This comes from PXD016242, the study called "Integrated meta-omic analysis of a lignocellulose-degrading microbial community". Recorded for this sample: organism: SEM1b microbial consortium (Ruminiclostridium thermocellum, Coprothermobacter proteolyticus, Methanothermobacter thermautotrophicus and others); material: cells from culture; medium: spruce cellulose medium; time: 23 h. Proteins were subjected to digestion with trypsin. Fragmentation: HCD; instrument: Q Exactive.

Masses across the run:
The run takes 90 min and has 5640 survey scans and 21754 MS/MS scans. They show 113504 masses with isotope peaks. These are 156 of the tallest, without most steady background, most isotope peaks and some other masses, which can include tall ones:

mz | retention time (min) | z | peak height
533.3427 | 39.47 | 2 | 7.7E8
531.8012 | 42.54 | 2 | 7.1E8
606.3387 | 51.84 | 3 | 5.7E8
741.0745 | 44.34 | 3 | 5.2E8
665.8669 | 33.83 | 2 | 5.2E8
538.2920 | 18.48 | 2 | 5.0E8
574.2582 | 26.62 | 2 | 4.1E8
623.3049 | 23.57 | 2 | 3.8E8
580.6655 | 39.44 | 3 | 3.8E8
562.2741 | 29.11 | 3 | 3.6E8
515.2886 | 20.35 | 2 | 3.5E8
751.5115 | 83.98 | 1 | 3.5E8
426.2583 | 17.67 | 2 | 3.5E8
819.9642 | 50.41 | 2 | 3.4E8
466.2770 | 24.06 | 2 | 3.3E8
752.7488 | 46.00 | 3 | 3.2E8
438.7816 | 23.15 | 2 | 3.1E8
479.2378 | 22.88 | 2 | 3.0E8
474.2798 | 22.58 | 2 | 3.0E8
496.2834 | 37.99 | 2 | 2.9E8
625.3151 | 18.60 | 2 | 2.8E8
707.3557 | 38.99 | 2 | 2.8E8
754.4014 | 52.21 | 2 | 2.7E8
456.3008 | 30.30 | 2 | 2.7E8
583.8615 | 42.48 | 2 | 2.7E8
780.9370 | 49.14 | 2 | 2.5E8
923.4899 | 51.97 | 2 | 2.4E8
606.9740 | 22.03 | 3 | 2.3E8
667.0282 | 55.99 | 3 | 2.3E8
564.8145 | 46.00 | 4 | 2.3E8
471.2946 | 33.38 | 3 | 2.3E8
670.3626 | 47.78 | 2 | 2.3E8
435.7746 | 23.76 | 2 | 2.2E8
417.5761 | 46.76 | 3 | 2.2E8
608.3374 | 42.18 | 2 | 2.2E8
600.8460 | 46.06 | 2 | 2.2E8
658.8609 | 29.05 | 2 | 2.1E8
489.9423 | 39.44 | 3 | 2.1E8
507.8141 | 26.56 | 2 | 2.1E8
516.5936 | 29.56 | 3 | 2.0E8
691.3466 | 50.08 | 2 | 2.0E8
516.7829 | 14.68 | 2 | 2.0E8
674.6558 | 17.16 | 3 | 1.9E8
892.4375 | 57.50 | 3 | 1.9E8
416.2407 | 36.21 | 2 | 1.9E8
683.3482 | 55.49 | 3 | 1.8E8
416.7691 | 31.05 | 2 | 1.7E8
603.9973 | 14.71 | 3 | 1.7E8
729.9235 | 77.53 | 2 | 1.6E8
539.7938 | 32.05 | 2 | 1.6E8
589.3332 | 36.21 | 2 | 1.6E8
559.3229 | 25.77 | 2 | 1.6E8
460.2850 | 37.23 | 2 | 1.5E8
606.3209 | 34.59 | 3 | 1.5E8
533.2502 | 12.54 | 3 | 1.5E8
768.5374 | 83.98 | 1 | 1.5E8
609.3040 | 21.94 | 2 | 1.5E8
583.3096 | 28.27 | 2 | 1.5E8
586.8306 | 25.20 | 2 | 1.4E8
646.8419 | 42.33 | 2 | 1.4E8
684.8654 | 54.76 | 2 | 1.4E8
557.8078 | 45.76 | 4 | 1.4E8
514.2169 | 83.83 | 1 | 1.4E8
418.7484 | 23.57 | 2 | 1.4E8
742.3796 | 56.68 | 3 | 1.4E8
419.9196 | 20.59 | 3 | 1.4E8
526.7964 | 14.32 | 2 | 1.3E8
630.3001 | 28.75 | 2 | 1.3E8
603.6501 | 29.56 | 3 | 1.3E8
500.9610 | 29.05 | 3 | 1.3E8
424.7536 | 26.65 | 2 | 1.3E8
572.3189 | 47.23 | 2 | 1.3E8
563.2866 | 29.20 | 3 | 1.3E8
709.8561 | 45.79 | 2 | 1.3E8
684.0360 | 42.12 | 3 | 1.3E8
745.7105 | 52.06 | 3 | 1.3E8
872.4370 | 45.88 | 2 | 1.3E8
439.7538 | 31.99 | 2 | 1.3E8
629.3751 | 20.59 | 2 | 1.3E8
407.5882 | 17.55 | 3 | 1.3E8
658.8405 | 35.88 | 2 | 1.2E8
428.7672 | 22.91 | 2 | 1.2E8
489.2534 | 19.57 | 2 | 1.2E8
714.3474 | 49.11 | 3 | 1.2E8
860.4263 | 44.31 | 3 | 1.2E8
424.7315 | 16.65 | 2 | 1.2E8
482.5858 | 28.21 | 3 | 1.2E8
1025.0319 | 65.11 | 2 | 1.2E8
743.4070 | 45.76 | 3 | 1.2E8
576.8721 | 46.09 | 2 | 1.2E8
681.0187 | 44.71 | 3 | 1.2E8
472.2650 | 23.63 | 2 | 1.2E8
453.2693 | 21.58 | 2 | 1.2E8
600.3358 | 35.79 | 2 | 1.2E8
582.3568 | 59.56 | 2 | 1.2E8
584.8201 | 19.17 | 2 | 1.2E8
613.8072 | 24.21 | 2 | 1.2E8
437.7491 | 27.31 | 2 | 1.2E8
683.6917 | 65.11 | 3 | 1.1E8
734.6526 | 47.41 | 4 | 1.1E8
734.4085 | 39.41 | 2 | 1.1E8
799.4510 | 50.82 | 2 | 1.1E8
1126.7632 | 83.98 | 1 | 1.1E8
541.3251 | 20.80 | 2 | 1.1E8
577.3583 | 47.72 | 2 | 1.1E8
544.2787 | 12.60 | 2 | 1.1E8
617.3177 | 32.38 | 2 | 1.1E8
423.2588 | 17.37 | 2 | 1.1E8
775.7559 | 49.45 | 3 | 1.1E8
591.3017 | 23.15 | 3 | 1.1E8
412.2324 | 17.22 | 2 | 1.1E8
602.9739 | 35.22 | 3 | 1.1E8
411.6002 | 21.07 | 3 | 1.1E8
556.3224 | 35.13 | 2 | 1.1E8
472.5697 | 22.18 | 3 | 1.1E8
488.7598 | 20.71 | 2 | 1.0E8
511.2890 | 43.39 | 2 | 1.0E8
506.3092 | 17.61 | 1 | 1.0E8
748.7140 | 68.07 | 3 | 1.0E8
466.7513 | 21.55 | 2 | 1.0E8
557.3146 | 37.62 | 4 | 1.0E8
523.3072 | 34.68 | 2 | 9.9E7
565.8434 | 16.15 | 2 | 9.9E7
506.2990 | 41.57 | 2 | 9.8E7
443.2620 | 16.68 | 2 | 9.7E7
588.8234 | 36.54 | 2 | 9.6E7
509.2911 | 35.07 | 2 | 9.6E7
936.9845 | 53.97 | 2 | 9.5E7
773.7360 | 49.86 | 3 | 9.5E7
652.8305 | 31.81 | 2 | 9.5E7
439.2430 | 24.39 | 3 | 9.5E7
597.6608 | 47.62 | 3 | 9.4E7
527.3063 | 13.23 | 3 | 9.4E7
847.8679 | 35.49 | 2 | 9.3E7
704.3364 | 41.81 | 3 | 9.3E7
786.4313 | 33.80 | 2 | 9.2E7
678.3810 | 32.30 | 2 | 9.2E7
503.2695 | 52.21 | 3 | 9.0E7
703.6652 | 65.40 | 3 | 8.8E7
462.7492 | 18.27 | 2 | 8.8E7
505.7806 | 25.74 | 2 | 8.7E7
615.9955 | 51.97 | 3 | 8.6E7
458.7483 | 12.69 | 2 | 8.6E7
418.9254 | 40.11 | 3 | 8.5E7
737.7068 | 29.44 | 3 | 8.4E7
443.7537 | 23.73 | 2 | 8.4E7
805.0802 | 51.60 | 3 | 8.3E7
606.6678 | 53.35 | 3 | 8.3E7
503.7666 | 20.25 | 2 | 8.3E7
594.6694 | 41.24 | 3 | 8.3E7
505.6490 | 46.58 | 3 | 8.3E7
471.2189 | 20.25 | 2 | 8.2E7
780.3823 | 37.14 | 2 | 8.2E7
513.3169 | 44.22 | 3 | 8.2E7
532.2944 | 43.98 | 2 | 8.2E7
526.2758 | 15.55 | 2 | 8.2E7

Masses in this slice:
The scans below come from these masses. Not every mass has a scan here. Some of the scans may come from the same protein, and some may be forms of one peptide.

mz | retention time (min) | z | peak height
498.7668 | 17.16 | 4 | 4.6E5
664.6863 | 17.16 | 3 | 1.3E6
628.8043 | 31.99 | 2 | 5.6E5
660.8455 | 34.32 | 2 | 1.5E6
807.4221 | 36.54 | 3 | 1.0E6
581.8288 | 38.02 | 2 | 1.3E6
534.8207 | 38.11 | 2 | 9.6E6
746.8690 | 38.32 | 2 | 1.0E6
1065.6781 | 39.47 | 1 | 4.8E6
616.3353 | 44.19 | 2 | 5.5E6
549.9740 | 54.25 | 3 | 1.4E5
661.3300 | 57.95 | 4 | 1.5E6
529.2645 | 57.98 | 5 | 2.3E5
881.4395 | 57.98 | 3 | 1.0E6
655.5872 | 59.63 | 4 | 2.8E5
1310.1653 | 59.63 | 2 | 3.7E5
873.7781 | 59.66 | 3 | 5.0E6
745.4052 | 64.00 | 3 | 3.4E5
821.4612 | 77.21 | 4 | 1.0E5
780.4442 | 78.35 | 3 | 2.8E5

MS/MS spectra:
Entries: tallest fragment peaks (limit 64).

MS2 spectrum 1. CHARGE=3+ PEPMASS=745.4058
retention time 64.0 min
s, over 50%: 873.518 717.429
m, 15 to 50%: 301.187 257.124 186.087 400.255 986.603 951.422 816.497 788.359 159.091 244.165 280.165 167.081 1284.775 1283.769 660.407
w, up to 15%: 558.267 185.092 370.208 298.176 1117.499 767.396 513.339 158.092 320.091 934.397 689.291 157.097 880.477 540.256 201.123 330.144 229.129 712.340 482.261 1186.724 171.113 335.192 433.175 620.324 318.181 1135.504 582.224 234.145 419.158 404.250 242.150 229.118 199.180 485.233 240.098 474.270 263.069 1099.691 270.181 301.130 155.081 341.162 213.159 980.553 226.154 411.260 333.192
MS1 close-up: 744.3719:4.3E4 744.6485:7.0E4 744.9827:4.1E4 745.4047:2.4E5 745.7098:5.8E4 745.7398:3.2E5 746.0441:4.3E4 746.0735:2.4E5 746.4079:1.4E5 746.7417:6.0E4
Fragment annotation: y2 = 244.165, y3 = 301.187, y4 = 400.255, y5 = 513.339, y6 = 660.407, y7 = 717.429, y8 = 816.497, y9 = 873.518, y10 = 986.603, y11 = 1099.691, y12 = 1186.724, y13 = 1283.769, b2 = 186.087, b3 = 257.124, b4 = 370.208, b7 = 689.291, b8 = 788.359, b9 = 951.422, b11 = 1135.504, y2-H2O = 226.154, b3-NH3 = 240.098, b9-NH3 = 934.397, b11-H2O = 1117.499, a2 = 158.092, a3 = 229.129, internal GP = 155.081, internal GV = 157.097, internal PS-H2O = 167.081, internal IG = 171.113, internal PS = 185.092, internal SL = 201.123, internal IV = 213.159, internal AIG = 242.150, internal M(+15.99)D = 263.069, internal LGV = 270.181, internal PSL-H2O = 280.165, internal PSL = 298.176, internal GFI = 318.181, internal GM(+15.99)D = 320.091, internal PSLL = 411.260, internal GM(+15.99)DV = 419.158, internal IGM(+15.99)D = 433.175, y13 iso1 = 1284.775
Peptide: NAAIGM(+15.99)DVYPSLLGVGFIVGPK
Assignment confidence: 0.99
Source protein: Oligopeptide transporter, OPT family (COPRO5265_1262, B5Y9W7, Coprothermobacter proteolyticus)

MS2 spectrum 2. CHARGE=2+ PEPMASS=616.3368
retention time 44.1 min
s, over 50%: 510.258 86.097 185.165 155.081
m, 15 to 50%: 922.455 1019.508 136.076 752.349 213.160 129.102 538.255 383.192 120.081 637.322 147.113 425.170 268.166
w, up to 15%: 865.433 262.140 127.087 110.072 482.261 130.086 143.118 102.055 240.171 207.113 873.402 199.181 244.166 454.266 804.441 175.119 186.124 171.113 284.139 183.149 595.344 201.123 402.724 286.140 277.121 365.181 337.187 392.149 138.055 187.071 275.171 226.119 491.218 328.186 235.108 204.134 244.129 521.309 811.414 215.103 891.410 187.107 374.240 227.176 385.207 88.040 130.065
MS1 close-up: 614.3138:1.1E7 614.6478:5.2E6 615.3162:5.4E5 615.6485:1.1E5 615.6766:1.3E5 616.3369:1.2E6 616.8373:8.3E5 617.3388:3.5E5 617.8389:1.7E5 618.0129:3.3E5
Fragment annotation: y1 = 147.113, y2 = 262.140, y3 = 425.170, y4 = 538.255, y5 = 637.322, y6 = 752.349, y7 = 865.433, y8 = 922.455, y9 = 1019.508, y9++ = 510.258, b2 = 213.160, b6 = 595.344, y1-H2O = 129.102, y1-NH3 = 130.086, y2-H2O = 244.129, a2 = 185.165, internal PG-CO = 127.087, internal GI-CO = 143.118, internal PG = 155.081, internal GI = 171.113, internal DV-CO = 187.107, internal DV = 215.103, internal LPG = 268.166, internal LM(+31.99) = 277.121, internal GID = 286.140, internal IDV = 328.186, internal PGID = 383.192, internal GIDV = 385.207, internal LM(+31.99)D = 392.149, internal PGIDV = 482.261, internal DVLM(+31.99) = 491.218, imm L/I = 86.097, imm D = 88.040
Peptide: VLPGIDVLM(+31.99)DK
Assignment confidence: 0.90
Source protein: Phosphoglycerate kinase (pgk, A3DBQ0, Acetivibrio thermocellus)

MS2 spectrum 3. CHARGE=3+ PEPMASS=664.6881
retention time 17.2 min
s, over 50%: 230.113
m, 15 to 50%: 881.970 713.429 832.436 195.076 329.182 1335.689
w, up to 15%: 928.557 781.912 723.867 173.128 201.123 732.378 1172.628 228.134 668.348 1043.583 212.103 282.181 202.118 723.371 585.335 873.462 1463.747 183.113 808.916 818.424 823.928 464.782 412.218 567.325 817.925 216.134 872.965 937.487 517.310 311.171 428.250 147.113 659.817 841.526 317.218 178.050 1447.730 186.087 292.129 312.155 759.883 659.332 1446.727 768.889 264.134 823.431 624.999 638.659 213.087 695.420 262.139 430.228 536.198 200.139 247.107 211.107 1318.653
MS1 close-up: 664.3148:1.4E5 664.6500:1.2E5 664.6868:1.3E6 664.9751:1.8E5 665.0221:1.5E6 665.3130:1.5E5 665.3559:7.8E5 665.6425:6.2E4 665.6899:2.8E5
Fragment annotation: y1 = 147.113, y2 = 262.139, y4 = 517.310, y6 = 713.429, y7 = 841.526, y8 = 928.557, y8++ = 464.782, y9 = 1043.583, y10 = 1172.628, y11 = 1335.689, y11++ = 668.348, y12 = 1463.747, y12++ = 732.378, y13++ = 781.912, y14++ = 832.436, y15++ = 881.970, b2 = 230.113, b3 = 329.182, b4 = 430.228, y6-H2O = 695.420, y11-NH3 = 1318.653, y12-NH3 = 1446.727, y12-H2O++ = 723.371, y12-NH3++ = 723.867, y14-H2O++ = 823.431, y14-NH3++ = 823.928, y15-H2O++ = 872.965, y15-NH3++ = 873.462, y16-NH3++ = 937.487, b2-H2O = 212.103, b2-NH3 = 213.087, b3-H2O = 311.171, b3-NH3 = 312.155, b4-H2O = 412.218, a2 = 202.118, internal VT-CO = 173.128, internal VT-H2O = 183.113, internal QV-CO = 200.139, internal VT = 201.123, internal SK = 216.134, internal QV = 228.134, internal QY-CO = 264.134, internal QY = 292.129, internal QVTV = 428.250, internal QYED = 536.198, internal PVRVD = 567.325, y12-NH3 iso1 = 1447.730
Peptide: TQVTVQYEDSKPVRVDK
Assignment confidence: 0.99
Source protein: S-adenosylmethionine synthase (metK, F4LWW7, Tepidanaerobacter acetatoxydans)

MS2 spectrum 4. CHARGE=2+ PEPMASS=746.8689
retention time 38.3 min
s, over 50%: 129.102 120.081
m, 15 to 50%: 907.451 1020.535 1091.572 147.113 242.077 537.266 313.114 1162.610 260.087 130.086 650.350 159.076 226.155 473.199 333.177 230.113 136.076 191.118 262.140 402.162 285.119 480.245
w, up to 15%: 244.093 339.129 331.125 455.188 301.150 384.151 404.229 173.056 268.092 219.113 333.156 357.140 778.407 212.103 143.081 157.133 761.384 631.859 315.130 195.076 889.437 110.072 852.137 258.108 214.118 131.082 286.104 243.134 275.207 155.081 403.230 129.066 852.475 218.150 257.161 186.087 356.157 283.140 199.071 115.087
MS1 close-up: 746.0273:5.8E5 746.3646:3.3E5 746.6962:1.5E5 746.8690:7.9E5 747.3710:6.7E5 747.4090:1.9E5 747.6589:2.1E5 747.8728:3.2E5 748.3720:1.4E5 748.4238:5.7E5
Fragment annotation: y1 = 147.113, y2 = 262.140, y3 = 333.177, y4 = 480.245, y5 = 537.266, y6 = 650.350, y7 = 778.407, y8 = 907.451, y9 = 1020.535, y10 = 1091.572, y11 = 1162.610, b2 = 173.056, b3 = 260.087, b4 = 331.125, b5 = 402.162, b6 = 473.199, y1-H2O = 129.102, y1-NH3 = 130.086, y7-NH3 = 761.384, y8-H2O = 889.437, b3-H2O = 242.077, b4-H2O = 313.114, b5-H2O = 384.151, b6-H2O = 455.188, internal AA-CO = 115.087, internal SA-CO = 131.082, internal AA = 143.081, internal SA = 159.076, internal FA-CO = 191.118, internal SAA-H2O = 212.103, internal AAA = 214.118, internal FA = 219.113, internal SAA = 230.113, internal IE = 243.134, internal EQ = 258.108, internal SAAA = 301.150, imm F = 120.081
Peptide: GDSAAAIEQLGFADK
Assignment confidence: 0.99
Source protein: Phosphoglycerate kinase (pgk, A3DBQ0, Acetivibrio thermocellus)

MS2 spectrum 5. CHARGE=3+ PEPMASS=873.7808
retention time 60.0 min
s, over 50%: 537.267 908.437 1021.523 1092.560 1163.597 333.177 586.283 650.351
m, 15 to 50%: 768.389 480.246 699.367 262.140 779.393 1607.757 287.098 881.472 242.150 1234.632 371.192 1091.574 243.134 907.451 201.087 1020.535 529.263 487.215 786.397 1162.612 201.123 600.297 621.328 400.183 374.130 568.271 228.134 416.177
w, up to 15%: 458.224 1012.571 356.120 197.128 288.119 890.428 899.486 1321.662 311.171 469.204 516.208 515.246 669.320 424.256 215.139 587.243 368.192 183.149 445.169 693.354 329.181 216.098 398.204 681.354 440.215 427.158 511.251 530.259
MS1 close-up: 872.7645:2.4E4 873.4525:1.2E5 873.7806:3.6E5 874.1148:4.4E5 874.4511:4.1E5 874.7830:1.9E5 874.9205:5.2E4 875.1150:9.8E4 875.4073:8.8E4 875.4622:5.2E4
Against scan 4, this peptide measures about 1126.60 Da heavier. Shared peaks include that scan's y2, y3, y4, y5 and y6.
Fragment annotation: y2 = 262.140, y3 = 333.177, y4 = 480.246, y5 = 537.267, y6 = 650.351, y7 = 779.393, y8 = 908.437, y9 = 1021.523, y10 = 1092.560, y11 = 1163.597, y12 = 1234.632, y13 = 1321.662, y17 = 1607.757, b3 = 242.150, b4 = 371.192, b5 = 458.224, b6 = 515.246, b7 = 586.283, b8 = 699.367, b9 = 786.397, b10 = 899.486, b11 = 1012.571, y8-H2O = 890.428, b5-H2O = 440.215, b7-H2O = 568.271, b8-H2O = 681.354, b9-H2O = 768.389, b10-H2O = 881.472, internal AE = 201.087, internal IS = 201.123, internal IE-CO = 215.139, internal SGA = 216.098, internal IGG = 228.134, internal IE = 243.134, internal GGGD = 287.098, internal AES = 288.119, internal SGAI = 329.181
Peptide: AVAESGAISIIGGGDSAAAIEQ(+0.98)LGFADK
Assignment confidence: 0.99
Source protein: Phosphoglycerate kinase (pgk, A3DBQ0, Acetivibrio thermocellus)

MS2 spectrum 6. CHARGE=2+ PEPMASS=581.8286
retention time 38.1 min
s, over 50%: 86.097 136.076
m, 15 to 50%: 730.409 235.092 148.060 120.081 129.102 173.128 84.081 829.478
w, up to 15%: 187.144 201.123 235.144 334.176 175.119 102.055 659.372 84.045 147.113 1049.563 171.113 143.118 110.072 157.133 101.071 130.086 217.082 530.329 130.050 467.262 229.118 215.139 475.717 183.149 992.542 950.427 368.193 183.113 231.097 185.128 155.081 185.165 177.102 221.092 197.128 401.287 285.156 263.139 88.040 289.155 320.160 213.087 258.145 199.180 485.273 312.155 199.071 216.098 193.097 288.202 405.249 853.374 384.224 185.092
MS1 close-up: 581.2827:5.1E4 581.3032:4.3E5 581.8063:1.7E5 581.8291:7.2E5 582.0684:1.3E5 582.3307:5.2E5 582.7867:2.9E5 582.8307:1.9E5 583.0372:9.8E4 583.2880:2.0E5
Fragment annotation: y1 = 175.119, y2 = 288.202, y3 = 401.287, y4 = 530.329, y5 = 659.372, y6 = 730.409, y7 = 829.478, y8 = 992.542, y9 = 1049.563, b2 = 171.113, b3 = 334.176, a2 = 143.118, internal GY-CO = 193.097, internal GY = 221.092, internal YV-CO = 235.144, internal YV = 263.139, internal GYV = 320.160, imm E-H2O = 84.045, imm L/I = 86.097, imm E = 102.055, imm Y = 136.076
Peptide: LGYVAEELIR
Assignment confidence: 0.99
Source protein: Redox-sensing transcriptional repressor Rex (rex, A3DCI1, Acetivibrio thermocellus)

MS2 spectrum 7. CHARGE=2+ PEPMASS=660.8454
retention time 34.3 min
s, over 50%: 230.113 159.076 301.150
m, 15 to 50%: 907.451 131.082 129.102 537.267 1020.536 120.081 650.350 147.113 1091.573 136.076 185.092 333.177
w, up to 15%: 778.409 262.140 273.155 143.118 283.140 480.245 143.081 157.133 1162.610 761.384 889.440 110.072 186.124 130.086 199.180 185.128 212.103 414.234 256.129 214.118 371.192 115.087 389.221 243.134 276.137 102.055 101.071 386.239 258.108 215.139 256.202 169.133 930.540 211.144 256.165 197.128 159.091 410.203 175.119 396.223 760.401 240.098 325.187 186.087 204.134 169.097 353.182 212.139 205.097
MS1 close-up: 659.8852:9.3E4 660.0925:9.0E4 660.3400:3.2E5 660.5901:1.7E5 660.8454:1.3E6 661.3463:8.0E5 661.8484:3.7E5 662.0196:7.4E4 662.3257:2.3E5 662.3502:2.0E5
Compared with scan 4, the neutral mass is about 172.05 Da lighter. Recurring here: that scan's y4, y5, y6, y7, y8, y9, y10 and y11. Moved by the same mass: that scan's b4 to 159.076 (b2 here), b5 to 230.113 (b3 here), b6 to 301.150 (b4 here).
Fragment annotation: y1 = 147.113, y2 = 262.140, y3 = 333.177, y4 = 480.245, y5 = 537.267, y6 = 650.350, y7 = 778.409, y8 = 907.451, y9 = 1020.536, y10 = 1091.573, y11 = 1162.610, b2 = 159.076, b3 = 230.113, b4 = 301.150, b5 = 414.234, y1-H2O = 129.102, y1-NH3 = 130.086, y7-H2O = 760.401, y7-NH3 = 761.384, y8-H2O = 889.440, b3-H2O = 212.103, b4-H2O = 283.140, b5-H2O = 396.223, a2 = 131.082, a4 = 273.155, a5 = 386.239, internal AA-CO = 115.087, internal AA = 143.081, internal AI-CO = 157.133, internal AI = 185.128, internal GF = 205.097, internal AAA = 214.118, internal IE-CO = 215.139, internal EQ-H2O = 240.098, internal IE = 243.134, internal AAI = 256.165, internal EQ = 258.108, internal GFA = 276.137, internal IEQ-H2O = 353.182, internal IEQ = 371.192, internal LGFA = 389.221, imm Q = 101.071, imm E = 102.055, imm F = 120.081
Peptide: SAAAIEQLGFADK
Assignment confidence: 0.99
Source protein: Phosphoglycerate kinase (pgk, A3DBQ0, Acetivibrio thermocellus)

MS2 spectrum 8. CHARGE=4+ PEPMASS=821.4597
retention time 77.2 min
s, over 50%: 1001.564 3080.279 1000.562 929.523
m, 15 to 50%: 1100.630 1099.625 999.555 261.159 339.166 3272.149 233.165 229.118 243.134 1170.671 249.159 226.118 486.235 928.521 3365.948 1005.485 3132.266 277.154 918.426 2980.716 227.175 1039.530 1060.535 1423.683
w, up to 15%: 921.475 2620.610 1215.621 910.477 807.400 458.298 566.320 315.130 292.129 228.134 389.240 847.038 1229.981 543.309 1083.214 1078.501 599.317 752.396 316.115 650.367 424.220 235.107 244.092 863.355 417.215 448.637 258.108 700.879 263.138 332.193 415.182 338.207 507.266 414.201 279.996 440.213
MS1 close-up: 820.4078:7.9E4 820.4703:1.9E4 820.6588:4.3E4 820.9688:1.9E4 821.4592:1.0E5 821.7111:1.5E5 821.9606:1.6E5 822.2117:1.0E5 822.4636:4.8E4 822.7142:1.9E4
Fragment annotation: nothing assigned
Peptide: no confident match

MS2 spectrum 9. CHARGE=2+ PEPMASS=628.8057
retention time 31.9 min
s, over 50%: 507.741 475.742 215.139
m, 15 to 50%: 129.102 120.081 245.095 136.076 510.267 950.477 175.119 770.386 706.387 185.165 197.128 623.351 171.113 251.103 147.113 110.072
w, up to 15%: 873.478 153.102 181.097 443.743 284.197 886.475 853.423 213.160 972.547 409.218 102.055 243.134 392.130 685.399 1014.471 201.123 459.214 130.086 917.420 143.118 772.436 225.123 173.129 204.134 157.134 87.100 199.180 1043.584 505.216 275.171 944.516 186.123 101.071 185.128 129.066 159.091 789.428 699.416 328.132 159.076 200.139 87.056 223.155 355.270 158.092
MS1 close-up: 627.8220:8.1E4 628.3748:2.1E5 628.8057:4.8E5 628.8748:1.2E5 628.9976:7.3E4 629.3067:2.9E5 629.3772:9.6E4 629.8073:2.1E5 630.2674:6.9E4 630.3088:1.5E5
Fragment annotation: y1 = 175.119, y3 = 409.218, y4 = 510.267, y5 = 623.351, y6 = 770.386, y7 = 917.420, y7++ = 459.214, y8 = 1014.471, y8++ = 507.741, b2 = 243.134, y1-NH3 = 158.092, y6-CH4SO = 706.387, y7-CH4SO = 853.423, y8-CH4SO = 950.477, y8-CH4SO++ = 475.742, b2-H2O = 225.123, a1 = 102.055, a2 = 215.139, internal PM(+15.99)M(+15.99) = 392.130, internal LPM(+15.99)M(+15.99) = 505.216, imm F = 120.081
Peptide: ELPM(+15.99)M(+15.99)ITSFR
Assignment confidence: 0.99
Source protein: Oligopeptide transporter, OPT family (COPRO5265_1262, B5Y9W7, Coprothermobacter proteolyticus)

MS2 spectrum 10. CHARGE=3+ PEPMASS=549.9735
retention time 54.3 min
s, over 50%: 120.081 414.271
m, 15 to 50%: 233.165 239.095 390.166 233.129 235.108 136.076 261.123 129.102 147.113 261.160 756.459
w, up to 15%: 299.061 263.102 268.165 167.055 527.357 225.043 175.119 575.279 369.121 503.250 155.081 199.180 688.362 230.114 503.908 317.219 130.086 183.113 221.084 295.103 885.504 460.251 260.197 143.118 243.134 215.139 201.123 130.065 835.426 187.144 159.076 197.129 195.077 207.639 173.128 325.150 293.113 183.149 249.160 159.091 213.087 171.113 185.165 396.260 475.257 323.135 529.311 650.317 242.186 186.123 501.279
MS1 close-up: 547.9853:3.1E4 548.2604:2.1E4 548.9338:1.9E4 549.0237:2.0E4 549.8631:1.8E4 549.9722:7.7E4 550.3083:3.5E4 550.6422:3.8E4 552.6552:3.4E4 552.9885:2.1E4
Fragment annotation: y1 = 147.113, y2 = 260.197, y3 = 317.219, y4 = 414.271, y4++ = 207.639, y5 = 527.357, y7 = 756.459, y8 = 885.504, b2 = 261.160, b5 = 650.317, y1-H2O = 129.102, y1-NH3 = 130.086, y2-H2O = 242.186, y4-H2O = 396.260, a2 = 233.165, internal GL-CO = 143.118, internal PG = 155.081, internal GL = 171.113, internal EI-CO = 215.139, internal TQ = 230.114, internal PY-CO = 233.129, internal EI = 243.134, internal PY = 261.123, internal IPG = 268.165, internal YE = 293.113, internal PYE = 390.166, internal PYEI = 503.250, imm F = 120.081, imm Y = 136.076
Peptide: LFPYEIETQIPGLK
Assignment confidence: 0.99
Source protein: Oligopeptide transporter, OPT family (COPRO5265_1262, B5Y9W7, Coprothermobacter proteolyticus)

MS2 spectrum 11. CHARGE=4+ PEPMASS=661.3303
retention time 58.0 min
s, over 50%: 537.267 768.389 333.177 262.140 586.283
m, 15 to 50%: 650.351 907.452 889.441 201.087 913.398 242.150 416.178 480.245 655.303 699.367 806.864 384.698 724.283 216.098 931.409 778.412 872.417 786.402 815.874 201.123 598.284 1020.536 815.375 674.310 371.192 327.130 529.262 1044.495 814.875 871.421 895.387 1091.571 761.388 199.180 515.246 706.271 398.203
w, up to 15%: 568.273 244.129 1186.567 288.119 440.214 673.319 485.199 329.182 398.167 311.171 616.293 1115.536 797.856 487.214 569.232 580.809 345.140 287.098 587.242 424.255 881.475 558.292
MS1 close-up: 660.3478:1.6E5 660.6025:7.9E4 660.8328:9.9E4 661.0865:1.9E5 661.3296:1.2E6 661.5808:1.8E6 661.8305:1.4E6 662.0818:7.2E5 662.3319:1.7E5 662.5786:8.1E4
Against scan 5, this peptide measures about 22.97 Da heavier. Shared peaks include that scan's b7, b8, b9, y2, y3, y4, y5 and y6. Moved by the same mass: scan 5's y8 to 931.409, y9 to 1044.495, y10 to 1115.536, y11 to 1186.567.
Fragment annotation: y2 = 262.140, y3 = 333.177, y4 = 480.245, y5 = 537.267, y6 = 650.351, y7 = 778.412, y8 = 931.409, y9 = 1044.495, y10 = 1115.536, y11 = 1186.567, y17++ = 815.874, y18++ = 872.417, b3 = 242.150, b4 = 371.192, b6 = 515.246, b7 = 586.283, b8 = 699.367, b9 = 786.402, y2-H2O = 244.129, y7-NH3 = 761.388, y8-H2O = 913.398, y17-H2O++ = 806.864, b5-H2O = 440.214, b7-H2O = 568.273, b9-H2O = 768.389, b10-H2O = 881.475, a7 = 558.292, internal AE = 201.087, internal IS = 201.123, internal SGA = 216.098, internal GGGD = 287.098, internal AES = 288.119, internal SGAI = 329.182, internal AESG = 345.140
Peptide: AVAESGAISIIGGGDSAAAIEQLGFADK with an aluminium ion in place of three protons (+23.958 Da); the site is not settled
Assignment confidence: 0.90
Source protein: Phosphoglycerate kinase (pgk, A3DBQ0, Acetivibrio thermocellus)

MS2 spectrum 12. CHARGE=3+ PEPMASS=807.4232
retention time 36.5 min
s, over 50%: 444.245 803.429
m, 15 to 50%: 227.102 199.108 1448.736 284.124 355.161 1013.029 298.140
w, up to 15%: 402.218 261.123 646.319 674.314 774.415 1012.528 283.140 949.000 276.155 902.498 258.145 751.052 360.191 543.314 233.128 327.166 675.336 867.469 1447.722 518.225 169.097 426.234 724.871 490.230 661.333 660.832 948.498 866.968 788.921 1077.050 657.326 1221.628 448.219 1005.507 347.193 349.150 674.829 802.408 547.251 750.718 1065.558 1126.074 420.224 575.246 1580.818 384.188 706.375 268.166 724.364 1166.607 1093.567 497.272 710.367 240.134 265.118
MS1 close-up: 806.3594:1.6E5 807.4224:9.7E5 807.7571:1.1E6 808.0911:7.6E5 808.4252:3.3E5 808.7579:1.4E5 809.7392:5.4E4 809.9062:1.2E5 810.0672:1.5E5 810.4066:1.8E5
Fragment annotation: y2 = 276.155, y3 = 347.193, y4 = 444.245, y5 = 543.314, y6 = 706.375, y7 = 803.429, y7++ = 402.218, y8 = 902.498, y9 = 1065.558, y10 = 1166.607, y13 = 1448.736, y13++ = 724.871, y14++ = 788.921, y16++ = 866.968, y17++ = 948.498, y19++ = 1012.528, y20++ = 1077.050, y21+++ = 750.718, b3 = 268.166, y2-H2O = 258.145, y4-H2O = 426.234, internal PA = 169.097, internal PE-CO = 199.108, internal PE = 227.102, internal PY-CO = 233.128, internal PY = 261.123, internal TY = 265.118, internal PGQ = 283.140, internal PEG = 284.124, internal PAE = 298.140, internal GAYG = 349.150, internal PEGA = 355.161, internal YVP = 360.191, internal PGQT = 384.188, internal PEGAY = 518.225, internal PGQTY = 547.251, internal PEGAYG = 575.246, internal PGQTYV = 646.319, internal PYVPAE = 657.326, y21+++ iso1 = 751.052, y16++ iso1 = 867.469, y17++ iso1 = 949.000, y19++ iso1 = 1013.029
Peptide: GLPEGAYGVKPGQTYVPYVPAEK
Assignment confidence: 0.99
Source protein: Oligopeptide transporter, OPT family (COPRO5265_1262, B5Y9W7, Coprothermobacter proteolyticus)

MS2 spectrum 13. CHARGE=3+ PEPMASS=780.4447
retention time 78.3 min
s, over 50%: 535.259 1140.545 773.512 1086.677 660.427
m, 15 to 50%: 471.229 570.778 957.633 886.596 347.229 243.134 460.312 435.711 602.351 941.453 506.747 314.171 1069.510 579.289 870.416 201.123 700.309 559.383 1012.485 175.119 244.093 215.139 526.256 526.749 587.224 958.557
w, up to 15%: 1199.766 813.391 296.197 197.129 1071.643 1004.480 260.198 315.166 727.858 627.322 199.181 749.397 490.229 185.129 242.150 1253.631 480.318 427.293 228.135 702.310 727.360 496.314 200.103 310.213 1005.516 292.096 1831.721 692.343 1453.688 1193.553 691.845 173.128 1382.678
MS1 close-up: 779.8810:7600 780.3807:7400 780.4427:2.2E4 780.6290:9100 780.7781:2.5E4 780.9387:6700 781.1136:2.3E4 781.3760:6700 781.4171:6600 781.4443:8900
Fragment annotation: nothing assigned
Peptide: unidentified

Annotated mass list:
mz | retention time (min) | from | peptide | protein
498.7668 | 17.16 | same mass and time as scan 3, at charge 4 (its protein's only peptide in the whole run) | TQVTVQYEDSKPVRVDK | metK (rests on one peptide)
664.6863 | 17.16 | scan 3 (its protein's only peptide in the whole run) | TQVTVQYEDSKPVRVDK | metK (rests on one peptide)
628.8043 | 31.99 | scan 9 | ELPM(+15.99)M(+15.99)ITSFR | Oligopeptide transporter, OPT family (B5Y9W7)
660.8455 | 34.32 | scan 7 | SAAAIEQLGFADK | pgk
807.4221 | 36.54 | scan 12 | GLPEGAYGVKPGQTYVPYVPAEK | Oligopeptide transporter, OPT family (B5Y9W7)
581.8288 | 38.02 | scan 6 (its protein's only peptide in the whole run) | LGYVAEELIR | rex (rests on one peptide)
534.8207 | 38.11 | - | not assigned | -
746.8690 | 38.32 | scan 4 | GDSAAAIEQLGFADK | pgk
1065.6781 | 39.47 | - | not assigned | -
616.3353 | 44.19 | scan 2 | VLPGIDVLM(+31.99)DK | pgk
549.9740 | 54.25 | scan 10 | LFPYEIETQIPGLK | Oligopeptide transporter, OPT family (B5Y9W7)
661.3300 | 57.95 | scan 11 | AVAESGAISIIGGGDSAAAIEQLGFADK with an aluminium ion in place of three protons (+23.958 Da); the site is not settled | pgk
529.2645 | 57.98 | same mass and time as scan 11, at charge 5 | AVAESGAISIIGGGDSAAAIEQLGFADK + an aluminium ion in place of three protons (+23.958 Da) (site open) | pgk
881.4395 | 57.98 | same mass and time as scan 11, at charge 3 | AVAESGAISIIGGGDSAAAIEQLGFADK + an aluminium ion in place of three protons (+23.958 Da) (site open) | pgk
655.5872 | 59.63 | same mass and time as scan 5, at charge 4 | AVAESGAISIIGGGDSAAAIEQ(+0.98)LGFADK | pgk
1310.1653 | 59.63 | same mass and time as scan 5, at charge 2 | AVAESGAISIIGGGDSAAAIEQ(+0.98)LGFADK | pgk
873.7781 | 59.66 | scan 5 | AVAESGAISIIGGGDSAAAIEQ(+0.98)LGFADK | pgk
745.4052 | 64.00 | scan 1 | NAAIGM(+15.99)DVYPSLLGVGFIVGPK | Oligopeptide transporter, OPT family (B5Y9W7)
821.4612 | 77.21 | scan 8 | not assigned | -
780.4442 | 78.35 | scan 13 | not assigned | -

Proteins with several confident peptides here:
- Scans 1, 9, 10 and 12: 4 peptides of Oligopeptide transporter, OPT family (COPRO5265_1262, B5Y9W7, Coprothermobacter proteolyticus). These scans cover residues 5-27, 198-233 and 303-312 of its 635 residues.
- Scans 2, 4, 5, 7 and 11: 4 peptides of Phosphoglycerate kinase (pgk, A3DBQ0, Acetivibrio thermocellus). These scans cover residues 341-368 and 387-397 of its 397 residues.